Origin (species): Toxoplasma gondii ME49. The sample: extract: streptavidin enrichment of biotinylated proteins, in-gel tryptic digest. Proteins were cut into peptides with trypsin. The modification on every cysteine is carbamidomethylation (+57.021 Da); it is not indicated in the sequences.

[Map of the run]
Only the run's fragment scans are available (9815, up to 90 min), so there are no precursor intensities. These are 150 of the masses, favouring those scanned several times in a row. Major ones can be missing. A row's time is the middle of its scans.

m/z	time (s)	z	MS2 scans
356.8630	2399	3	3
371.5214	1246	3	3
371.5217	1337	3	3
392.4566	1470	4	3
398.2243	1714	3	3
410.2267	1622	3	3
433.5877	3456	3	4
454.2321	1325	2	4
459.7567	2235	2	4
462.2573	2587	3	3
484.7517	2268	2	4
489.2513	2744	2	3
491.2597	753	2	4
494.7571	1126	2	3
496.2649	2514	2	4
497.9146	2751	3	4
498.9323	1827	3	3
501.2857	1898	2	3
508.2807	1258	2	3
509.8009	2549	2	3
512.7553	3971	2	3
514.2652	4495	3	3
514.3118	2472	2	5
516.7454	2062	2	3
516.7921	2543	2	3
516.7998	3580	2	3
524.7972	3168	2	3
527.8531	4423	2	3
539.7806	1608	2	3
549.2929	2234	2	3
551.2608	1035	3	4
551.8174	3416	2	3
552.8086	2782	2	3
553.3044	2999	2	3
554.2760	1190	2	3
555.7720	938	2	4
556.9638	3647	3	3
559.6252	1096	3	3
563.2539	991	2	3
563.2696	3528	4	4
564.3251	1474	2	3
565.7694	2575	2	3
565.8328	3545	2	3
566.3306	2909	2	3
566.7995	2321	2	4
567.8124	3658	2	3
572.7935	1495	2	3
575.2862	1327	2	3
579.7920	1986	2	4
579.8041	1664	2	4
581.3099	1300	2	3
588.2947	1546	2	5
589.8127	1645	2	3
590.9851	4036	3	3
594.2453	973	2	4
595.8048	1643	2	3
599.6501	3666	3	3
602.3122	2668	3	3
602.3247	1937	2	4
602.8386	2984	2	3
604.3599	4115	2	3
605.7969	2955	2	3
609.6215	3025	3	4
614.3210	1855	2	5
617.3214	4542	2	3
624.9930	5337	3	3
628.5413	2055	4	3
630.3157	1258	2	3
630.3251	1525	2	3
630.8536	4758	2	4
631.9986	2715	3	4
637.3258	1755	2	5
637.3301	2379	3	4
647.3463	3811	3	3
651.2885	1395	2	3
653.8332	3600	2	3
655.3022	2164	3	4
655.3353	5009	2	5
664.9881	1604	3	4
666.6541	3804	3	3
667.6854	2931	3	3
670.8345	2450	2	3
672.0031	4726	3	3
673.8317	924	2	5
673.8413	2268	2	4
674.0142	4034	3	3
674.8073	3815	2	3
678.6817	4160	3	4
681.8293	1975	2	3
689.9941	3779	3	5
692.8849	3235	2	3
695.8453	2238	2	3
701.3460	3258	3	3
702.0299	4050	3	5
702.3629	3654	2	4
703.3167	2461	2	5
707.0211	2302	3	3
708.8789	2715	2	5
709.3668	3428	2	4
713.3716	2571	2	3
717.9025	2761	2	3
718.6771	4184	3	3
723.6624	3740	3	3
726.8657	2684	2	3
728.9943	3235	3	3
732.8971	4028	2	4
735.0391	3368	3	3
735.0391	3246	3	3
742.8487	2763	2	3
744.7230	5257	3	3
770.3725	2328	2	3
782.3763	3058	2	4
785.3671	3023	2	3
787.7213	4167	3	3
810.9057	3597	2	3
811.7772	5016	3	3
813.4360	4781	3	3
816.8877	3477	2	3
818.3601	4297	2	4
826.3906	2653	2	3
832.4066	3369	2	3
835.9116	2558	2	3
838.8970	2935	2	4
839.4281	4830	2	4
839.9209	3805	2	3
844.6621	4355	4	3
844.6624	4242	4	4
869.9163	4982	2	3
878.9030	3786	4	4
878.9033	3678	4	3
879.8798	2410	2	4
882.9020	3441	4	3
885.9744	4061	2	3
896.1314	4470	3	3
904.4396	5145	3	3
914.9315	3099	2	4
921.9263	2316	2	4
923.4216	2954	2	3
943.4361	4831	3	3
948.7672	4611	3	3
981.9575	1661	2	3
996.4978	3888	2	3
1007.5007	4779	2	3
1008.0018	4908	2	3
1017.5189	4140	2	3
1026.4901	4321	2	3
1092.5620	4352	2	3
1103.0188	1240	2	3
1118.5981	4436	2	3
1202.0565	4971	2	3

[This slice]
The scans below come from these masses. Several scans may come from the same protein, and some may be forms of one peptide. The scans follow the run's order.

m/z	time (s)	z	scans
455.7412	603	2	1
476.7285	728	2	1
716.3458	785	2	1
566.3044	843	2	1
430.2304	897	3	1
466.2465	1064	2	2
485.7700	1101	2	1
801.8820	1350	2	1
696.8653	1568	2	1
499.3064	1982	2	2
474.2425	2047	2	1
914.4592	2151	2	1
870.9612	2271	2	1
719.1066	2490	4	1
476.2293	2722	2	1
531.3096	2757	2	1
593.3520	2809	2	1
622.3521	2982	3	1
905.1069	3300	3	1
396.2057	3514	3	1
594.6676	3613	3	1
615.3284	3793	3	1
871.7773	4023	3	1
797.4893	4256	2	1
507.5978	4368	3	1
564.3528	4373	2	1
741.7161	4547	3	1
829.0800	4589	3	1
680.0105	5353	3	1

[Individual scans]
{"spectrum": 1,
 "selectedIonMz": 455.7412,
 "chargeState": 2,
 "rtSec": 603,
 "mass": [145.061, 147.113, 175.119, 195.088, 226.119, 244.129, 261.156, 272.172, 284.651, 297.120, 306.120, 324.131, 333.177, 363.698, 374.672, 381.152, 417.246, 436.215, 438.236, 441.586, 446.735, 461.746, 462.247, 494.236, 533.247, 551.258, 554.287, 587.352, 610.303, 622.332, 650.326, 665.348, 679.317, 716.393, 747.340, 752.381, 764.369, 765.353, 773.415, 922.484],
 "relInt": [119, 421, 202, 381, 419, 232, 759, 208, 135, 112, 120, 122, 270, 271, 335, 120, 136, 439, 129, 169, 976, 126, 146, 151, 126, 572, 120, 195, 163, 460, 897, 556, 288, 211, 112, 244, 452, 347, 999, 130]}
ID: HGEGLGVNK
Probability correct: 0.99
From: G-patch domain-containing protein (TGME49_214820, A0A125YSV9)
Explained peaks:
147.113 → y1
195.088 → b2
244.129 → y2-NH3
261.156 → y2
306.120 → b3-H2O
324.131 → b3
381.152 → b4
417.246 → y4
446.735 → parent-H2O++
494.236 → b5
533.247 → b6-H2O
551.258 → b6
587.352 → y6
622.332 → a7
650.326 → b7
716.393 → y7
747.340 → b8-NH3
764.369 → b8
773.415 → y8

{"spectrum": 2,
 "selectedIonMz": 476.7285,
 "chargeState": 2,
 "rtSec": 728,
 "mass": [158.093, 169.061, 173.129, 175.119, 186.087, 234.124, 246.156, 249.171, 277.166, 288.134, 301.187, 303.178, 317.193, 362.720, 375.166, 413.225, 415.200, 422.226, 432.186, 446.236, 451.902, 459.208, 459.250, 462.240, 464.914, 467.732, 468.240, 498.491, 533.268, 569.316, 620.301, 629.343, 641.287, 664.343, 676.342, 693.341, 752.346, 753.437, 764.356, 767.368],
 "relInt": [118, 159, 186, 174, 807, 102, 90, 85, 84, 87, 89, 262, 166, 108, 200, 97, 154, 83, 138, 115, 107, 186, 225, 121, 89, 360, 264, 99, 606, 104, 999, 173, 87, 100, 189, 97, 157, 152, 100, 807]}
ID: ANFSSEAAR
Probability correct: 0.99
From: Hydrolase, NUDIX family protein (TGME49_227450, S8GFM7)
Explained peaks:
158.093 → a2
169.061 → b2-NH3
175.119 → y1
186.087 → b2
246.156 → y2
317.193 → y3
446.236 → y4
533.268 → y5
620.301 → y6
767.368 → y7

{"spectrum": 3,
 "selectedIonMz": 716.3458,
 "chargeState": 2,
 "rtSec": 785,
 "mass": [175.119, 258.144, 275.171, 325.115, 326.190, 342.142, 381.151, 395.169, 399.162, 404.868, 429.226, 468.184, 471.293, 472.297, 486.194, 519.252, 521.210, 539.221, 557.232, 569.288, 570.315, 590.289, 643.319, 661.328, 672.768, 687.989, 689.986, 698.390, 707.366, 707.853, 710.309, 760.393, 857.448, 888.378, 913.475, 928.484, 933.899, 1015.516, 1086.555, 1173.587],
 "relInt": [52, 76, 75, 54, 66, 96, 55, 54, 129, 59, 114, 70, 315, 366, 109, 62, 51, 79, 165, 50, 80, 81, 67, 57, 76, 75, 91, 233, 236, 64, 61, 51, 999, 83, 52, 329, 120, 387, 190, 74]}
ID: GSGGSASAPVAAESQR
Probability correct: 0.99
From: Hydrolase, NUDIX family protein (TGME49_227450, S8GFM7)
Explained peaks:
175.119 → y1
399.162 → b6-H2O
429.226 → y8++
486.194 → b7-H2O
519.252 → y4
557.232 → b8-H2O
590.289 → y5
643.319 → y6-H2O
661.328 → y6
760.393 → y7
857.448 → y8
928.484 → y9
1015.516 → y10
1086.555 → y11
1173.587 → y12

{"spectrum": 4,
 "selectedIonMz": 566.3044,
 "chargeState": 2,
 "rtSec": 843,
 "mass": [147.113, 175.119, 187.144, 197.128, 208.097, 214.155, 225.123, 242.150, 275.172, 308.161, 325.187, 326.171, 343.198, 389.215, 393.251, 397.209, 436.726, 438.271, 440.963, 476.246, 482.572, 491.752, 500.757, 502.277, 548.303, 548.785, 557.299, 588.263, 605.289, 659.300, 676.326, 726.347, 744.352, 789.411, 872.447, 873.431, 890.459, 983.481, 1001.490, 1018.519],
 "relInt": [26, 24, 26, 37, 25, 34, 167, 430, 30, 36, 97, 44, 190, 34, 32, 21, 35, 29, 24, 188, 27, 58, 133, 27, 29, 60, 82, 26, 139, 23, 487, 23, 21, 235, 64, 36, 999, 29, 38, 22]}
ID: LQTLAESNQK
Probability correct: 0.99
From: Transmembrane protein (TGME49_212300, S8G5E3)
Explained peaks:
147.113 → y1
214.155 → a2
225.123 → b2-NH3
242.150 → b2
275.172 → y2
325.187 → b3-H2O
326.171 → b3-NH3
343.198 → b3
389.215 → y3
436.726 → y8-H2O++
438.271 → b4-H2O
476.246 → y4
500.757 → y9-H2O++
557.299 → parent-H2O++
588.263 → y5-NH3
605.289 → y5
659.300 → y6-NH3
676.326 → y6
789.411 → y7
872.447 → y8-H2O
873.431 → y8-NH3
890.459 → y8
1001.490 → y9-NH3
1018.519 → y9

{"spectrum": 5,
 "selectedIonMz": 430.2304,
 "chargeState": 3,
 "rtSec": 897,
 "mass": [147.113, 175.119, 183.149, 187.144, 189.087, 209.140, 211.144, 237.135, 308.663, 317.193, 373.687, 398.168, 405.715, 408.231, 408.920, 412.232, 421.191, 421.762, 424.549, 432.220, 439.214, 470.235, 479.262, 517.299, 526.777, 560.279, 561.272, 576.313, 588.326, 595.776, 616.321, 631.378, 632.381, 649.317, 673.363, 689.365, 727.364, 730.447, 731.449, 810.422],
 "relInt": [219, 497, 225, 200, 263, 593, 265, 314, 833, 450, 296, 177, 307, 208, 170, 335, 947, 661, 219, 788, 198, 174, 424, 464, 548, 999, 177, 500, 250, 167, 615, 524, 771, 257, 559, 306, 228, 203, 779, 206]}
ID: HVIEHLQDAAR
Probability correct: 0.99
From: Hydrolase, NUDIX family protein (TGME49_227450, S8GFM7)
Explained peaks:
175.119 → y1
209.140 → a2
237.135 → b2
308.663 → b5++
317.193 → y3
405.715 → y7++
432.220 → y4
470.235 → y8++
479.262 → b4
526.777 → y9++
560.279 → y5
576.313 → y10++
588.326 → a5
616.321 → b5
673.363 → y6
810.422 → y7

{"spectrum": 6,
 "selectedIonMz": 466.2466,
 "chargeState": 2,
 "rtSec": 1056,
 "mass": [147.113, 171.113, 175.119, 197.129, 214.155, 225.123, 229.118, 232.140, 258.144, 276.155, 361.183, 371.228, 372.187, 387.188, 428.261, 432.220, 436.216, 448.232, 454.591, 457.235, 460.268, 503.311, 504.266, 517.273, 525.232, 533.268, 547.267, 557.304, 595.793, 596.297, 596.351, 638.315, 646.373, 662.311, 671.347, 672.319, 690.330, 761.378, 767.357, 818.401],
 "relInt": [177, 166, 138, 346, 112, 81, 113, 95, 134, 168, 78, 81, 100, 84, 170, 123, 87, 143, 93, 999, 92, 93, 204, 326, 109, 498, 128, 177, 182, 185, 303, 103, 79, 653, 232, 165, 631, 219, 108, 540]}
ID: LGVETAEGR
Probability correct: 0.99
From: G-patch domain-containing protein (TGME49_214820, A0A125YSV9)
Explained peaks:
171.113 → b2
175.119 → y1
229.118 → VE internal
232.140 → y2
361.183 → y3
372.187 → y7-H2O++
387.188 → GVET internal
432.220 → y4
533.268 → y5
662.311 → y6
761.378 → y7
818.401 → y8

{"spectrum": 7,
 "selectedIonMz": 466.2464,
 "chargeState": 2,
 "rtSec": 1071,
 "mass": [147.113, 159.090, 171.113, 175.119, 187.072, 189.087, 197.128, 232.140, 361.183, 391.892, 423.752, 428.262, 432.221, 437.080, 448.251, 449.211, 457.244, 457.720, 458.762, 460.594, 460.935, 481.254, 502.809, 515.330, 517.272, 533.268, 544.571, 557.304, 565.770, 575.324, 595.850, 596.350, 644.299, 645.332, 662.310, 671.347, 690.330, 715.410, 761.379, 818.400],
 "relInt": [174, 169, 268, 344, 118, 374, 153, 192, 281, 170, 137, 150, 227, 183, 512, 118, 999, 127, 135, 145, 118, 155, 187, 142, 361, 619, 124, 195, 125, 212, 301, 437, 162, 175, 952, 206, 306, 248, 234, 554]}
Same precursor as scan 6 and at about the same time. The peaks in common include scan 6's y1, y2, y3, y4, y5, y6, y7 and y8.
ID: LGVETAEGR
Probability correct: 0.99
From: G-patch domain-containing protein (TGME49_214820, A0A125YSV9)
Explained peaks:
171.113 → b2
175.119 → y1
187.072 → EG internal
232.140 → y2
361.183 → y3
432.221 → y4
457.244 → parent-H2O++
533.268 → y5
644.299 → y6-H2O
662.310 → y6
761.379 → y7
818.400 → y8

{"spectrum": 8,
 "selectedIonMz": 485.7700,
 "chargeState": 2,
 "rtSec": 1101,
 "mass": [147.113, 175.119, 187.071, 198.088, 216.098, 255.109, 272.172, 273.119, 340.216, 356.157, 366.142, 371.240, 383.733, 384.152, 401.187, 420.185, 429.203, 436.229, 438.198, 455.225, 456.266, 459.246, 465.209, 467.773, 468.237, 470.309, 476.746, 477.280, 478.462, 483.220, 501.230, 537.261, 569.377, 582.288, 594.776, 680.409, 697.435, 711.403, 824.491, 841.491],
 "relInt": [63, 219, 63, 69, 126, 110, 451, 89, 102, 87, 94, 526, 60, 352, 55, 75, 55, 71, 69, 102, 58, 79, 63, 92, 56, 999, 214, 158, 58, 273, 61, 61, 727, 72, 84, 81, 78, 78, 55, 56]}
ID: EGSQVVVPR
Probability correct: 0.99
From: Hydrolase, NUDIX family protein (TGME49_227450, S8GFM7)
Explained peaks:
175.119 → y1
187.071 → b2
198.088 → SQ-H2O internal
216.098 → SQ internal
255.109 → GSQ-H2O internal
272.172 → y2
273.119 → GSQ internal
371.240 → y3
383.733 → y7-H2O++
384.152 → b4-H2O
470.309 → y4
483.220 → b5-H2O
501.230 → b5
569.377 → y5
582.288 → b6-H2O
680.409 → y6-NH3
697.435 → y6
841.491 → y8

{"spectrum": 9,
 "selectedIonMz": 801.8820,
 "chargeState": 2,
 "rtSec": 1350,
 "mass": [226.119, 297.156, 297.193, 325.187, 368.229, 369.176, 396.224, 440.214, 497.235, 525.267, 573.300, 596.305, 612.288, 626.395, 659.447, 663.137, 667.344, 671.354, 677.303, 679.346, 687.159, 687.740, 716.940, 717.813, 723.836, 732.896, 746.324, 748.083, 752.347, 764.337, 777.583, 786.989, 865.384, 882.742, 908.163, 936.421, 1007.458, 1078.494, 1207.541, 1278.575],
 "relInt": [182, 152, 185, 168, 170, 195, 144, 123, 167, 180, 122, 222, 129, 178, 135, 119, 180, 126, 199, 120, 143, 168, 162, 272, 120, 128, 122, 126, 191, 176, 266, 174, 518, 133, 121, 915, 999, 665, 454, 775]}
ID: VGPAAEAAATSTCGPSR
Probability correct: 0.99
From: Hydrolase, NUDIX family protein (TGME49_227450, S8GFM7)
Explained peaks:
226.119 → GPA internal
297.156 → GPAA internal
297.193 → a4
325.187 → b4
368.229 → a5
369.176 → PAAE internal
396.224 → b5
440.214 → PAAEA internal
525.267 → b6
596.305 → b7
667.344 → b8
677.303 → y6
723.836 → y15++
746.324 → y7-H2O
752.347 → y16++
764.337 → y7
865.384 → y8
936.421 → y9
1007.458 → y10
1078.494 → y11
1207.541 → y12
1278.575 → y13

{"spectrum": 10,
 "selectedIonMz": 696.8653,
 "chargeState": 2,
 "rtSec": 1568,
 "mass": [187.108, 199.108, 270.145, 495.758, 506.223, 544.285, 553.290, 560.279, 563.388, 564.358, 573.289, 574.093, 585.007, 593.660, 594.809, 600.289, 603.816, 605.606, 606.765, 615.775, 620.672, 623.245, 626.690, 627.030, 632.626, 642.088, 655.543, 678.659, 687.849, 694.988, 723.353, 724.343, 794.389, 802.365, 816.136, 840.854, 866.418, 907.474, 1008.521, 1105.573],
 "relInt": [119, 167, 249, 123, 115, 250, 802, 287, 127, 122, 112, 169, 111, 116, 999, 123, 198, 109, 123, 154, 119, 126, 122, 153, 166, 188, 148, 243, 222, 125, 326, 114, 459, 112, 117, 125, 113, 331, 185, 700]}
ID: VSTPTLATSEGTTK
Probability correct: 0.90
From: Hydrolase, NUDIX family protein (TGME49_227450, S8GFM7)
Explained peaks:
187.108 → b2
199.108 → TP internal
270.145 → b3-H2O
495.758 → y10-H2O++
544.285 → y11-H2O++
553.290 → y11++
594.809 → y12-H2O++
603.816 → y12++
723.353 → y7
794.389 → y8
907.474 → y9
1008.521 → y10
1105.573 → y11

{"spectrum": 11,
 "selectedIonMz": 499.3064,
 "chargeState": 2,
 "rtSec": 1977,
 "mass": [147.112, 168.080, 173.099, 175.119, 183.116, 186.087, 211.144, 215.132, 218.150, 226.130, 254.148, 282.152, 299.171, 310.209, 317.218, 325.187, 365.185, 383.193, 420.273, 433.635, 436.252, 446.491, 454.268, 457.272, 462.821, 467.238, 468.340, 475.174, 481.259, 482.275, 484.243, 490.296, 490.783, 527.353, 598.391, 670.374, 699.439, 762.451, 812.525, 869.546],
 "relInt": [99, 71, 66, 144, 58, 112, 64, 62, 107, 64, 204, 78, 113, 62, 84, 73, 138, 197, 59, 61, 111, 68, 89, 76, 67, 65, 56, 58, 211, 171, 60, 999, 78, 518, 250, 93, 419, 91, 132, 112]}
ID: QGITAPLVAK
Probability correct: 0.99
From: G-patch domain-containing protein (TGME49_214820, A0A125YSV9)
Explained peaks:
147.112 → y1
186.087 → b2
211.144 → PL internal
218.150 → y2
299.171 → b3
310.209 → PLV internal
317.218 → y3
383.193 → b4-NH3
490.296 → parent-H2O++
527.353 → y5
598.391 → y6
699.439 → y7
762.451 → b8-H2O
812.525 → y8
869.546 → y9

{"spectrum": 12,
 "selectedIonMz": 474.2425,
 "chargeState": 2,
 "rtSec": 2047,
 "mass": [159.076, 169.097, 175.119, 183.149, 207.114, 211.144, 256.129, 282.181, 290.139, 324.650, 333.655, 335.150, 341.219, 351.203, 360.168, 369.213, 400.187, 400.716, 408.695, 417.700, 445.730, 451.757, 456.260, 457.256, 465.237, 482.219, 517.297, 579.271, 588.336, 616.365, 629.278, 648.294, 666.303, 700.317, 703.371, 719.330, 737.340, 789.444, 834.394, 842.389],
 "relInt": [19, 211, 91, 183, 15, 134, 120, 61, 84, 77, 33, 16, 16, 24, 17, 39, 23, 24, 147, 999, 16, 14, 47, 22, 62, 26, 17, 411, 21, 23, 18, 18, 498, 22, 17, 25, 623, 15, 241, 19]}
ID: LPASPFCR
Probability correct: 0.99
From: Transmembrane protein (TGME49_212300, S8G5E3)
Explained peaks:
159.076 → AS internal
169.097 → PA internal
175.119 → y1
183.149 → a2
211.144 → b2
256.129 → PAS internal
282.181 → b3
290.139 → y4++
324.650 → y5-H2O++
333.655 → y5++
335.150 → y2
341.219 → a4
351.203 → b4-H2O
360.168 → y6-H2O++
369.213 → b4
408.695 → y7-H2O++
417.700 → y7++
465.237 → parent-H2O++
482.219 → y3
579.271 → y4
648.294 → y5-H2O
666.303 → y5
719.330 → y6-H2O
737.340 → y6
834.394 → y7

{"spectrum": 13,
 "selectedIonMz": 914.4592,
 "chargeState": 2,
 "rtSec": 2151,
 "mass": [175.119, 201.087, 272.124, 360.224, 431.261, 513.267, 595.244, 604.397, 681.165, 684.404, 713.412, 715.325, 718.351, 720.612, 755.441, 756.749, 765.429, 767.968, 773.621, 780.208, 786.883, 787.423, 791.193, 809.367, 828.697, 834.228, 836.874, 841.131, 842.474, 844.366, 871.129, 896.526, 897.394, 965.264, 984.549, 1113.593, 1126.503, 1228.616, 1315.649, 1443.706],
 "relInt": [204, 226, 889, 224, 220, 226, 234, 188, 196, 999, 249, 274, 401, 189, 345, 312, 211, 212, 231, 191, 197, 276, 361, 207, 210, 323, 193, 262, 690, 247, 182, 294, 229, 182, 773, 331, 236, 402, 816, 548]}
ID: AEALGASDEAASAPGVAGGVK
Probability correct: 0.99
From: G-patch domain-containing protein (TGME49_214820, A0A125YSV9)
Explained peaks:
201.087 → b2
272.124 → b3
360.224 → y4
431.261 → y5
513.267 → b6
684.404 → y8
715.325 → b8
755.441 → y9
842.474 → y10
844.366 → b9
897.394 → b10-H2O
984.549 → y12
1113.593 → y13
1126.503 → b13-H2O
1228.616 → y14
1315.649 → y15
1443.706 → y17

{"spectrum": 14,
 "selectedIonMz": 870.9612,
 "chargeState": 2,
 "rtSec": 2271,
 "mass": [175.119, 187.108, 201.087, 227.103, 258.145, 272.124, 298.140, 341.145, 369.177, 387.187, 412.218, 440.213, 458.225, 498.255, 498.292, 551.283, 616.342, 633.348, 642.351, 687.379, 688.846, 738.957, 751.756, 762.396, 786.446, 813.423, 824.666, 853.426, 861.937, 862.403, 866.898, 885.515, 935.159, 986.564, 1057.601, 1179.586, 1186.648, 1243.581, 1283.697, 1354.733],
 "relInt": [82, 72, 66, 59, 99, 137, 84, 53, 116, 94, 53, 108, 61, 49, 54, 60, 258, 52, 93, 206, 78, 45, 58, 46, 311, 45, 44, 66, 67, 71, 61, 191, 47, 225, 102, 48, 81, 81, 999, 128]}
ID: SVAEAPEATVVAPTTAAR
Probability correct: 0.99
From: Hydrolase, NUDIX family protein (TGME49_227450, S8GFM7)
Explained peaks:
175.119 → y1
187.108 → b2
201.087 → AE internal
227.103 → PE internal
258.145 → b3
272.124 → AEA internal
298.140 → EAP internal
369.177 → b4-H2O
387.187 → b4
440.213 → b5-H2O
458.225 → b5
498.255 → PEATV internal
616.342 → y6
633.348 → y13-H2O++
642.351 → y13++
687.379 → y7
786.446 → y8
885.515 → y9
986.564 → y10
1057.601 → y11
1186.648 → y12
1283.697 → y13
1354.733 → y14

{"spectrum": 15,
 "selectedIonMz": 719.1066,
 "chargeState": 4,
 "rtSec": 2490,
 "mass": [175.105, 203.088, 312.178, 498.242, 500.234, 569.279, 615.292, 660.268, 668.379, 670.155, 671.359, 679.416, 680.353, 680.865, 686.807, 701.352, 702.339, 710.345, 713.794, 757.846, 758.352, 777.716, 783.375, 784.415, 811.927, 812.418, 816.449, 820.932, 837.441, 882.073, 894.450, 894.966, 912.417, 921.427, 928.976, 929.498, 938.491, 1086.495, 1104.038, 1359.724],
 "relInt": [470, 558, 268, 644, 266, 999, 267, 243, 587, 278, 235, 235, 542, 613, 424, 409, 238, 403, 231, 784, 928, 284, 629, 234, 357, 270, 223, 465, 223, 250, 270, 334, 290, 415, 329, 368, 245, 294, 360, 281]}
ID: MAVEIHRPVPGTAPPSFSSEDVAGEHR
Probability correct: 0.90
From: Transmembrane protein (TGME49_212300, S8G5E3)
Explained peaks:
203.088 → b2
312.178 → y2
498.242 → y4
500.234 → y9++
569.279 → y5
671.359 → b13-H2O++
757.846 → y14++
758.352 → y14++ M+1
783.375 → y7
811.927 → b16-H2O++
812.418 → b16-NH3++
820.932 → b16++
837.441 → b7
912.417 → y8
928.976 → b18-H2O++
1359.724 → b13

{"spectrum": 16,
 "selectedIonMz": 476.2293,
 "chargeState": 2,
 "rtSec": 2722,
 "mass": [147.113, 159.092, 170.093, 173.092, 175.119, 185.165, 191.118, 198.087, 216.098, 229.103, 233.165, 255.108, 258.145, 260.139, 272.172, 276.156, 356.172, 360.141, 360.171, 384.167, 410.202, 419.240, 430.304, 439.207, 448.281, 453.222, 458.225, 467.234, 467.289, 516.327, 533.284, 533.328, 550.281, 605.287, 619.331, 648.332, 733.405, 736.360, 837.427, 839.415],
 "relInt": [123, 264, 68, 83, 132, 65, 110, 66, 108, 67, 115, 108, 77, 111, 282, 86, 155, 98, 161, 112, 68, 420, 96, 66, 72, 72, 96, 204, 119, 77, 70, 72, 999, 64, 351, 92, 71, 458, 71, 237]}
ID: GGTWMFPR
Probability correct: 0.99
From: Hydrolase, NUDIX family protein (TGME49_227450, S8GFM7)
Explained peaks:
159.092 → imm(W)
175.119 → y1
198.087 → b3-H2O
216.098 → b3
272.172 → y2
360.171 → y5-NH3++
384.167 → b4-H2O
410.202 → y6-H2O++
419.240 → y3
439.207 → y7-NH3++
550.281 → y4
736.360 → y5

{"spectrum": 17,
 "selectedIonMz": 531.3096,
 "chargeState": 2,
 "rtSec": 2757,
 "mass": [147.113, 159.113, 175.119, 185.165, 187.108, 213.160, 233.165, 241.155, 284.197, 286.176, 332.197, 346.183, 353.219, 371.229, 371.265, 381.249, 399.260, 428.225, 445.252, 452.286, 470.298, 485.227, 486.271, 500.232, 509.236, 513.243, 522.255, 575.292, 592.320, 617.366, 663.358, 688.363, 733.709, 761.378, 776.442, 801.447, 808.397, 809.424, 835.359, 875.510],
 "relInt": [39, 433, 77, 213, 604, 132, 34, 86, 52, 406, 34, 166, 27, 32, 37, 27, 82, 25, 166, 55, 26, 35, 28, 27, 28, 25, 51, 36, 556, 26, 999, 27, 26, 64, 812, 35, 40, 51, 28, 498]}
ID: SVVIAFVGNR
Probability correct: 0.99
From: Transmembrane protein (TGME49_212300, S8G5E3)
Explained peaks:
159.113 → a2
175.119 → y1
185.165 → VI-CO internal
187.108 → b2
213.160 → VI internal
284.197 → VIA internal
286.176 → b3
332.197 → IAF internal
346.183 → y3
371.265 → a4
381.249 → b4-H2O
399.260 → b4
428.225 → y4-NH3
445.252 → y4
452.286 → b5-H2O
470.298 → b5
575.292 → y5-NH3
592.320 → y5
617.366 → b6
663.358 → y6
776.442 → y7
875.510 → y8

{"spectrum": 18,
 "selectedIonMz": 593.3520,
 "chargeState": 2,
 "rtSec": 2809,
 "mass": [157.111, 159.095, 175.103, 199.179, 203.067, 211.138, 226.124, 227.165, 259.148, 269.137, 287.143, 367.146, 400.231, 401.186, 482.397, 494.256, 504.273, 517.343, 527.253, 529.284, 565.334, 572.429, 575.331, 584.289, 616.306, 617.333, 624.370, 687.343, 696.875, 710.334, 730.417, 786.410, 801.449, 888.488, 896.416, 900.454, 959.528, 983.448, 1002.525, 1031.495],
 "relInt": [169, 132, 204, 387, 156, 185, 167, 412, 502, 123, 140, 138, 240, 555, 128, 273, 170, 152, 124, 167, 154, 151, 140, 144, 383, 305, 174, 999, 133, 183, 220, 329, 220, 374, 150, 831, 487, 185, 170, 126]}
ID: LLASALLNQSR
Probability correct: 0.99
From: Zinc finger, C3HC4 type (RING finger) domain-containing protein (TGME49_226780, S8F101)
Explained peaks:
199.179 → a2
617.333 → y5
730.417 → y6
801.449 → y7
888.488 → y8
959.528 → y9

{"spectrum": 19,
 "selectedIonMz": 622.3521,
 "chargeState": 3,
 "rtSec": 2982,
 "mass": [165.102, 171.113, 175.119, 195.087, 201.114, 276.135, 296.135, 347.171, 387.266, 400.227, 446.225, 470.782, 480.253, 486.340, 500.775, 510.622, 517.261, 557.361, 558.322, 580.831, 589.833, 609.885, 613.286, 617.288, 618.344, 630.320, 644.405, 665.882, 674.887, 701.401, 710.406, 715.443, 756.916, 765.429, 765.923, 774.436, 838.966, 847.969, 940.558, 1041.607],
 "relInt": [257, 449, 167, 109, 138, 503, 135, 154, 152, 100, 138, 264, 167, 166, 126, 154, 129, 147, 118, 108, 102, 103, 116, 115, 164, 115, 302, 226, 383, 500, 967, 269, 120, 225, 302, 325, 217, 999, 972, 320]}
ID: AVFQALGHTPQASAVVIR
Probability correct: 0.99
From: Transmembrane protein (TGME49_212300, S8G5E3)
Explained peaks:
171.113 → b2
175.119 → y1
195.087 → GH internal
276.135 → FQ internal
296.135 → GHT internal
347.171 → FQA internal
387.266 → y3
470.782 → y9++
486.340 → y4
580.831 → y11-H2O++
589.833 → y11++
618.344 → y12++
644.405 → y6
665.882 → y13-H2O++
674.887 → y13++
701.401 → y14-H2O++
710.406 → y14++
715.443 → y7
765.429 → y15-H2O++
765.923 → y15-NH3++
774.436 → y15++
838.966 → y16-H2O++
847.969 → y16++
940.558 → y9
1041.607 → y10

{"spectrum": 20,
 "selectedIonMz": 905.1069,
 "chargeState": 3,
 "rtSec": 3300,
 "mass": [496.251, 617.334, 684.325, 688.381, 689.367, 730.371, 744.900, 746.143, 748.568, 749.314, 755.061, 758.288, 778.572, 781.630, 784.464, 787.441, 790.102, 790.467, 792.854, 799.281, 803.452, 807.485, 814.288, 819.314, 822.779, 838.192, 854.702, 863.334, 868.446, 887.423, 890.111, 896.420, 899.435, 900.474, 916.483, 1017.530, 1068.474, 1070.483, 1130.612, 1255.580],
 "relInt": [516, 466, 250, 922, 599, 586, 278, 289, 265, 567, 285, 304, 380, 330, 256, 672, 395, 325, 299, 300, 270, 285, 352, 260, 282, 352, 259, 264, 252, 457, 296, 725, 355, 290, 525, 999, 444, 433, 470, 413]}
ID: SLHSAPFQSNEGPACLTEVAQSGGLR
Probability correct: 0.90
From: Hydrolase, NUDIX family protein (TGME49_227450, S8GFM7)
Explained peaks:
496.251 → b5
617.334 → y6
688.381 → y7
787.441 → y8
899.435 → parent-NH3+++
916.483 → y9
1017.530 → y10
1130.612 → y11
1255.580 → b12

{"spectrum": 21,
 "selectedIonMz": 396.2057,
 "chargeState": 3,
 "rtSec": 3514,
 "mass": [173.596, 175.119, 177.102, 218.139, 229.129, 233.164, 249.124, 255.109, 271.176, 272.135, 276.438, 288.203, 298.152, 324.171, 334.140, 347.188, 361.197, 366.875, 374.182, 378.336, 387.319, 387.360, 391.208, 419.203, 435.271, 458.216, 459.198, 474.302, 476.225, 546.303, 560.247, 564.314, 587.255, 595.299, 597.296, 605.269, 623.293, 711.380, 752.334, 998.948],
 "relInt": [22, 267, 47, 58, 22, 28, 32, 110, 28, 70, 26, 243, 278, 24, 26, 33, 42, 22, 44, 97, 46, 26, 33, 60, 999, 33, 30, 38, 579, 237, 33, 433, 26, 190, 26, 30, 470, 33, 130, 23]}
ID: DRFGFEFLR
Probability correct: 0.99
From: Transmembrane protein (TGME49_212300, S8G5E3)
Explained peaks:
175.119 → y1
218.139 → y3++
255.109 → b2-NH3
271.176 → y2-NH3
272.135 → b2
288.203 → y2
334.140 → GFE internal
347.188 → y5-H2O++
361.197 → RFG internal
391.208 → a3
419.203 → b3
435.271 → y3
458.216 → b4-H2O
459.198 → b4-NH3
476.225 → b4
546.303 → y4-H2O
564.314 → y4
595.299 → a5
623.293 → b5
711.380 → y5
752.334 → b6

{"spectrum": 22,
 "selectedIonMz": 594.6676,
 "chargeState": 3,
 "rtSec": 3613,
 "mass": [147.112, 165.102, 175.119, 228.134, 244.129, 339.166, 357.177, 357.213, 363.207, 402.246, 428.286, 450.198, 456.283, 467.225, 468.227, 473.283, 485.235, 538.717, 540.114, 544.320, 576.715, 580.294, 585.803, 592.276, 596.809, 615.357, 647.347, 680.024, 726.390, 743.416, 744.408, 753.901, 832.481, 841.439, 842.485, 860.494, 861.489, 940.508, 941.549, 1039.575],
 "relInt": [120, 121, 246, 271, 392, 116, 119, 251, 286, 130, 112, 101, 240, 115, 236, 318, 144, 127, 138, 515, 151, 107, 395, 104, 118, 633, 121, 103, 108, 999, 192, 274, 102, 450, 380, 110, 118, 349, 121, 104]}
ID: SGVIVQGAEVVQAAAQVR
Probability correct: 0.99
From: G-patch domain-containing protein (TGME49_214820, A0A125YSV9)
Explained peaks:
175.119 → y1
228.134 → VQ internal
244.129 → b3
357.177 → GAEV internal
357.213 → b4
402.246 → y3
428.286 → a5
456.283 → b5
473.283 → y4
544.320 → y5
615.357 → y6
726.390 → y7-NH3
743.416 → y7
841.439 → b9
842.485 → y8
940.508 → b10
941.549 → y9
1039.575 → b11

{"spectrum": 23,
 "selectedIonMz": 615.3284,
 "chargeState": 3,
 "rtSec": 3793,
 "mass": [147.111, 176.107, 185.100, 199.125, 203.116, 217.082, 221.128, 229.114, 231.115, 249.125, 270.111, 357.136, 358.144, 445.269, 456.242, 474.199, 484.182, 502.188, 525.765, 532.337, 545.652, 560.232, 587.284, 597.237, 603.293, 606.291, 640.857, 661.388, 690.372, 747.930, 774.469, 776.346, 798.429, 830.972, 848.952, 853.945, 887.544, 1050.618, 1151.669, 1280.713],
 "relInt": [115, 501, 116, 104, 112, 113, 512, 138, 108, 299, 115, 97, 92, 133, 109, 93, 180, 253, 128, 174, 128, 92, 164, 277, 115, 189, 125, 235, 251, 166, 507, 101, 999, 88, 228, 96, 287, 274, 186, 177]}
ID: FTTDVETYIIESGLKK
Probability correct: 0.99
From: Transmembrane protein (TGME49_212300, S8G5E3)
Explained peaks:
147.111 → y1
217.082 → TD internal
221.128 → a2
231.115 → b2-H2O
249.125 → b2
532.337 → y5
640.857 → y11++
661.388 → y6
774.469 → y7
776.346 → b7-H2O
798.429 → y14++
848.952 → y15++
887.544 → y8
1050.618 → y9
1151.669 → y10
1280.713 → y11

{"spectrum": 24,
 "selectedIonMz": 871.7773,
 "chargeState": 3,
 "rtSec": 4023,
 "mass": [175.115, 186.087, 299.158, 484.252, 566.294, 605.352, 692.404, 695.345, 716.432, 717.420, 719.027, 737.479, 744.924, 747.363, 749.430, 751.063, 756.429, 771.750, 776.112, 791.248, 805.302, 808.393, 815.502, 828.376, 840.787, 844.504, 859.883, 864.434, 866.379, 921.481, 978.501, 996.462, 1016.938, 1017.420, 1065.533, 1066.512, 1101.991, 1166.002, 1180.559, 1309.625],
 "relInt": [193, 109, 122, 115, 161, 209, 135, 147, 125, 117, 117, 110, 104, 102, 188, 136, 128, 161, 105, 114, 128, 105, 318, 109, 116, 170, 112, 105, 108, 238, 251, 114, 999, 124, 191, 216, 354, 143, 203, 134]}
ID: KVFDILVSTNTSQDSGGDGSFAVIR
Probability correct: 0.90
From: Transmembrane protein (TGME49_212300, S8G5E3)
Explained peaks:
692.404 → y6
716.432 → b6
749.430 → y7
815.502 → b7
921.481 → y9
978.501 → y10
996.462 → b20-NH3++
1065.533 → y11
1180.559 → y12

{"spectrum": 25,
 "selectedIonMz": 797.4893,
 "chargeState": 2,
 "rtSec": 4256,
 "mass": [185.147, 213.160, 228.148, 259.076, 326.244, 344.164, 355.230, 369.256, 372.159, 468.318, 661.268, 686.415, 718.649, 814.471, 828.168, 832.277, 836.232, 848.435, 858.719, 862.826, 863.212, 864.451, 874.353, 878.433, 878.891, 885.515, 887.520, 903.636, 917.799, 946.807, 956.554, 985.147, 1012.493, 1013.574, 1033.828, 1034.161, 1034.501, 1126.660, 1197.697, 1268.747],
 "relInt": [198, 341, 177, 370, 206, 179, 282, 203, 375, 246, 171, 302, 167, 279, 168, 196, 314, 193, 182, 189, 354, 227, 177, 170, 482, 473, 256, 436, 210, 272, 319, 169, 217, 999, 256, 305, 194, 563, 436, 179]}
ID: VLLAALGAAQPTLLSR
Probability correct: 0.99
From: Hydrolase, NUDIX family protein (TGME49_227450, S8GFM7)
Explained peaks:
213.160 → b2
326.244 → b3
468.318 → b5
686.415 → y6
814.471 → y7
885.515 → y8
956.554 → y9
1013.574 → y10
1126.660 → y11
1197.697 → y12

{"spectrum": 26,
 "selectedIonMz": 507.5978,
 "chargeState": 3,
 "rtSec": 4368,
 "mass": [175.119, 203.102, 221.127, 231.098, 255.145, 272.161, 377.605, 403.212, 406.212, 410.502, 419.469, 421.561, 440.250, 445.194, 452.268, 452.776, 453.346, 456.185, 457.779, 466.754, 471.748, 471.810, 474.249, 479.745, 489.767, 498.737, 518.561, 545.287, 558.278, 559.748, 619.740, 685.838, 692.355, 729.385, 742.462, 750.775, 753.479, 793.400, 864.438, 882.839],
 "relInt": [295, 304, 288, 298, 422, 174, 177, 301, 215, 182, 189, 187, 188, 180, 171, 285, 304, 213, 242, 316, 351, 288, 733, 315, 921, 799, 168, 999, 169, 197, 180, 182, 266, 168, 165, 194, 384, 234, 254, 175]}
ID: TEVDIVATFAAMPR
Probability correct: 0.99
From: Transmembrane protein (TGME49_212300, S8G5E3)
Explained peaks:
175.119 → y1
203.102 → a2
231.098 → b2
255.145 → y2-NH3
272.161 → VAT internal
403.212 → y3
445.194 → b4
474.249 → y4
545.287 → y5
558.278 → b5
692.355 → y6
793.400 → y7
864.438 → y8

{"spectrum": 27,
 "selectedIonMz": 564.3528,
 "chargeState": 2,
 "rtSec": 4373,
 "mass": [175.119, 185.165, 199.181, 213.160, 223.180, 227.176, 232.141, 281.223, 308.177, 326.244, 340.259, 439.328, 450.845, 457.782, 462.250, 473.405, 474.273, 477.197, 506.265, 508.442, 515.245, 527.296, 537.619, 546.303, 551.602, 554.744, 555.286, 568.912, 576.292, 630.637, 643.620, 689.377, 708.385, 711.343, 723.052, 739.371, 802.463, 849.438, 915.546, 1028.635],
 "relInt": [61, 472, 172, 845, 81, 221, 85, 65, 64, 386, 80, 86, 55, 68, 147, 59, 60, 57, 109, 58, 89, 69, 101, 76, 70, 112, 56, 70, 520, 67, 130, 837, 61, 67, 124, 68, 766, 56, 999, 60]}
ID: VLLLLNMVGR
Probability correct: 0.99
From: G-patch domain-containing protein (TGME49_214820, A0A125YSV9)
Explained peaks:
175.119 → y1
185.165 → a2
199.181 → LL-CO internal
213.160 → b2
227.176 → LL internal
232.141 → y2
326.244 → b3
340.259 → LLL internal
439.328 → b4
462.250 → y4
576.292 → y5
689.377 → y6
802.463 → y7
915.546 → y8
1028.635 → y9

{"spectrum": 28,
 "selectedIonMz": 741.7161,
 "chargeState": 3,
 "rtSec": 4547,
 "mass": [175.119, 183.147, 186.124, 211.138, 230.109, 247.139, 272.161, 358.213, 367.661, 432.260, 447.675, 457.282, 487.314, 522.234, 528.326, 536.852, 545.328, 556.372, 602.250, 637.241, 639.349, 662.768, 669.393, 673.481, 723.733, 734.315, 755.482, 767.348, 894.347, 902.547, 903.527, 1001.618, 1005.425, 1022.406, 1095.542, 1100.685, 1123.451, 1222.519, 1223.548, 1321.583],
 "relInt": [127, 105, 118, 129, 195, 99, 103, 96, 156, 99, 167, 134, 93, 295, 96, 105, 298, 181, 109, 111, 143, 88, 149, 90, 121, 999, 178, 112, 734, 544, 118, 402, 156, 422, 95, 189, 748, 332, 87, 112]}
ID: GKFVLPIFVVTQCPDSMER
Probability correct: 0.99
From: Transmembrane protein (TGME49_212300, S8G5E3)
Explained peaks:
175.119 → y1
186.124 → b2
358.213 → PIF internal
367.661 → y6++
432.260 → b4
447.675 → y7++
457.282 → FVLP internal
522.234 → y4
734.315 → y6
755.482 → b7
894.347 → y7
902.547 → b8
1001.618 → b9
1022.406 → y8
1100.685 → b10
1123.451 → y9
1222.519 → y10
1321.583 → y11

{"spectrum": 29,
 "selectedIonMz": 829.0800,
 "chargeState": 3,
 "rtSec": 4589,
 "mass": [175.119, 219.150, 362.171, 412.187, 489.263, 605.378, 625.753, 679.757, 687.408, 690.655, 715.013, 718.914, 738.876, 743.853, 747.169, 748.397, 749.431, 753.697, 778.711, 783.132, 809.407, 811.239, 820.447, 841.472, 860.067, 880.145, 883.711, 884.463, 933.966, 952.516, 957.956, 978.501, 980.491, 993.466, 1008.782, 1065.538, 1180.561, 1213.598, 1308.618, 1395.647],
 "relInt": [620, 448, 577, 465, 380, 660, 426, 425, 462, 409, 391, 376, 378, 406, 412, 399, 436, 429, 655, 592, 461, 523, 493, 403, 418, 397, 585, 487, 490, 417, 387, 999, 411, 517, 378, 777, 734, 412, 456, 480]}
Relative to scan 24, this peptide measures about 128.09 Da lighter. Shared peaks include that scan's y7, y10, y11 and y12. Shifted by that mass: that scan's b7 to 687.408 (b6 here).
ID: VFDILVSTNTSQDSGGDGSFAVIR
Probability correct: 0.90
From: Transmembrane protein (TGME49_212300, S8G5E3)
Explained peaks:
175.119 → y1
219.150 → a2
362.171 → b3
605.378 → y5
687.408 → b6
749.431 → y7
978.501 → y10
1065.538 → y11
1180.561 → y12
1308.618 → y13
1395.647 → y14

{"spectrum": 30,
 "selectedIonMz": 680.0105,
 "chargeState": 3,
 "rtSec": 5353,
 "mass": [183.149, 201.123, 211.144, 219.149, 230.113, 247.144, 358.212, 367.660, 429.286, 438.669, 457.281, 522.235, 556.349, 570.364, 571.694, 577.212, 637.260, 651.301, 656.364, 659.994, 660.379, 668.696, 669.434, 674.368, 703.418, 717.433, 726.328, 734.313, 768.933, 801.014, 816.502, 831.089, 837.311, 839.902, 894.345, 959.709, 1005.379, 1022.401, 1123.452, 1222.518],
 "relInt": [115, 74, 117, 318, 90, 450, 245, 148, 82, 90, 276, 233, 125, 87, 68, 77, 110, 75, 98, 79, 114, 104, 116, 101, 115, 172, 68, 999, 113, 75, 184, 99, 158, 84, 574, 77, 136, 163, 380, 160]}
Against scan 28, this peptide measures about 185.12 Da lighter. Shared peaks include scan 28's y4, y6, y6++, y7, y8, y9 and y10. Moved by the same mass: scan 28's b4 to 247.144 (b2 here), b7 to 570.364 (b5 here), b8 to 717.433 (b6 here), b9 to 816.502 (b7 here).
ID: FVLPIFVVTQCPDSMER
Probability correct: 0.99
From: Transmembrane protein (TGME49_212300, S8G5E3)
Explained peaks:
183.149 → LP-CO internal
201.123 → VT internal
211.144 → LP internal
219.149 → a2
230.113 → TQ internal
247.144 → b2
358.212 → PIF internal
367.660 → y6++
429.286 → a4
438.669 → y7-H2O++
457.281 → b4
522.235 → y4
556.349 → PIFVV internal
570.364 → b5
637.260 → y5
717.433 → b6
734.313 → y6
816.502 → b7
839.902 → y14++
894.345 → y7
1005.379 → y8-NH3
1022.401 → y8
1123.452 → y9
1222.518 → y10

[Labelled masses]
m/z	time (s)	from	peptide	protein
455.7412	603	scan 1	HGEGLGVNK	G-patch domain-containing protein (A0A125YSV9)
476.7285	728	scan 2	ANFSSEAAR	Hydrolase, NUDIX family protein (S8GFM7)
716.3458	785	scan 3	GSGGSASAPVAAESQR	Hydrolase, NUDIX family protein (S8GFM7)
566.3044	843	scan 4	LQTLAESNQK	Transmembrane protein (S8G5E3)
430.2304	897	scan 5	HVIEHLQDAAR	Hydrolase, NUDIX family protein (S8GFM7)
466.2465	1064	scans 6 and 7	LGVETAEGR	G-patch domain-containing protein (A0A125YSV9)
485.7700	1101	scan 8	EGSQVVVPR	Hydrolase, NUDIX family protein (S8GFM7)
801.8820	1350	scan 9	VGPAAEAAATSTCGPSR	Hydrolase, NUDIX family protein (S8GFM7)
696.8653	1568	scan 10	VSTPTLATSEGTTK	Hydrolase, NUDIX family protein (S8GFM7)
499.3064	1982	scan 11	QGITAPLVAK	G-patch domain-containing protein (A0A125YSV9)
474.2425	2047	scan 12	LPASPFCR	Transmembrane protein (S8G5E3)
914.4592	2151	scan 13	AEALGASDEAASAPGVAGGVK	G-patch domain-containing protein (A0A125YSV9)
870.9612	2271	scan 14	SVAEAPEATVVAPTTAAR	Hydrolase, NUDIX family protein (S8GFM7)
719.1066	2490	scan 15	MAVEIHRPVPGTAPPSFSSEDVAGEHR	Transmembrane protein (S8G5E3)
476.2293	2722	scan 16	GGTWMFPR	Hydrolase, NUDIX family protein (S8GFM7)
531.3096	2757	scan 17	SVVIAFVGNR	Transmembrane protein (S8G5E3)
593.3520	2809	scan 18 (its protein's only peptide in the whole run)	LLASALLNQSR	Zinc finger, C3HC4 type (RING finger) domain-containing protein (S8F101) (rests on one peptide)
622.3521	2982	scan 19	AVFQALGHTPQASAVVIR	Transmembrane protein (S8G5E3)
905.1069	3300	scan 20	SLHSAPFQSNEGPACLTEVAQSGGLR	Hydrolase, NUDIX family protein (S8GFM7)
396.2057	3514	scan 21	DRFGFEFLR	Transmembrane protein (S8G5E3)
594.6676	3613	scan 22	SGVIVQGAEVVQAAAQVR	G-patch domain-containing protein (A0A125YSV9)
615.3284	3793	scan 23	FTTDVETYIIESGLKK	Transmembrane protein (S8G5E3)
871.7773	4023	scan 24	KVFDILVSTNTSQDSGGDGSFAVIR	Transmembrane protein (S8G5E3)
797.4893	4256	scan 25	VLLAALGAAQPTLLSR	Hydrolase, NUDIX family protein (S8GFM7)
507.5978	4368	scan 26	TEVDIVATFAAMPR	Transmembrane protein (S8G5E3)
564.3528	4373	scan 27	VLLLLNMVGR	G-patch domain-containing protein (A0A125YSV9)
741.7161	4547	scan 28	GKFVLPIFVVTQCPDSMER	Transmembrane protein (S8G5E3)
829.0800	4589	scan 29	VFDILVSTNTSQDSGGDGSFAVIR	Transmembrane protein (S8G5E3)
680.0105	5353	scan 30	FVLPIFVVTQCPDSMER	Transmembrane protein (S8G5E3)

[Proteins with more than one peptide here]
- Scans 1, 6, 7, 11, 13, 22 and 27: 6 peptides of G-patch domain-containing protein (TGME49_214820, A0A125YSV9). These scans cover residues 147-167, 183-191, 311-329, 335-352 and 362-371 of its 466 residues.
- Scans 2, 3, 5, 8, 9, 10, 14, 16, 20 and 25: 10 peptides of Hydrolase, NUDIX family protein (TGME49_227450, S8GFM7). These scans cover residues 42-57, 70-78, 174-190, 211-219, 314-339, 380-395, 780-787, 960-970, 1563-1580 and 1633-1646 of its 2063 residues.
- Scans 4, 12, 15, 17, 19, 21, 23, 24, 26, 28, 29 and 30: 12 peptides of Transmembrane protein (TGME49_212300, S8G5E3). These scans cover residues 170-185, 197-206, 323-341, 358-375, 411-419, 437-446, 490-503, 523-530, 560-584 and 604-630 of its 683 residues.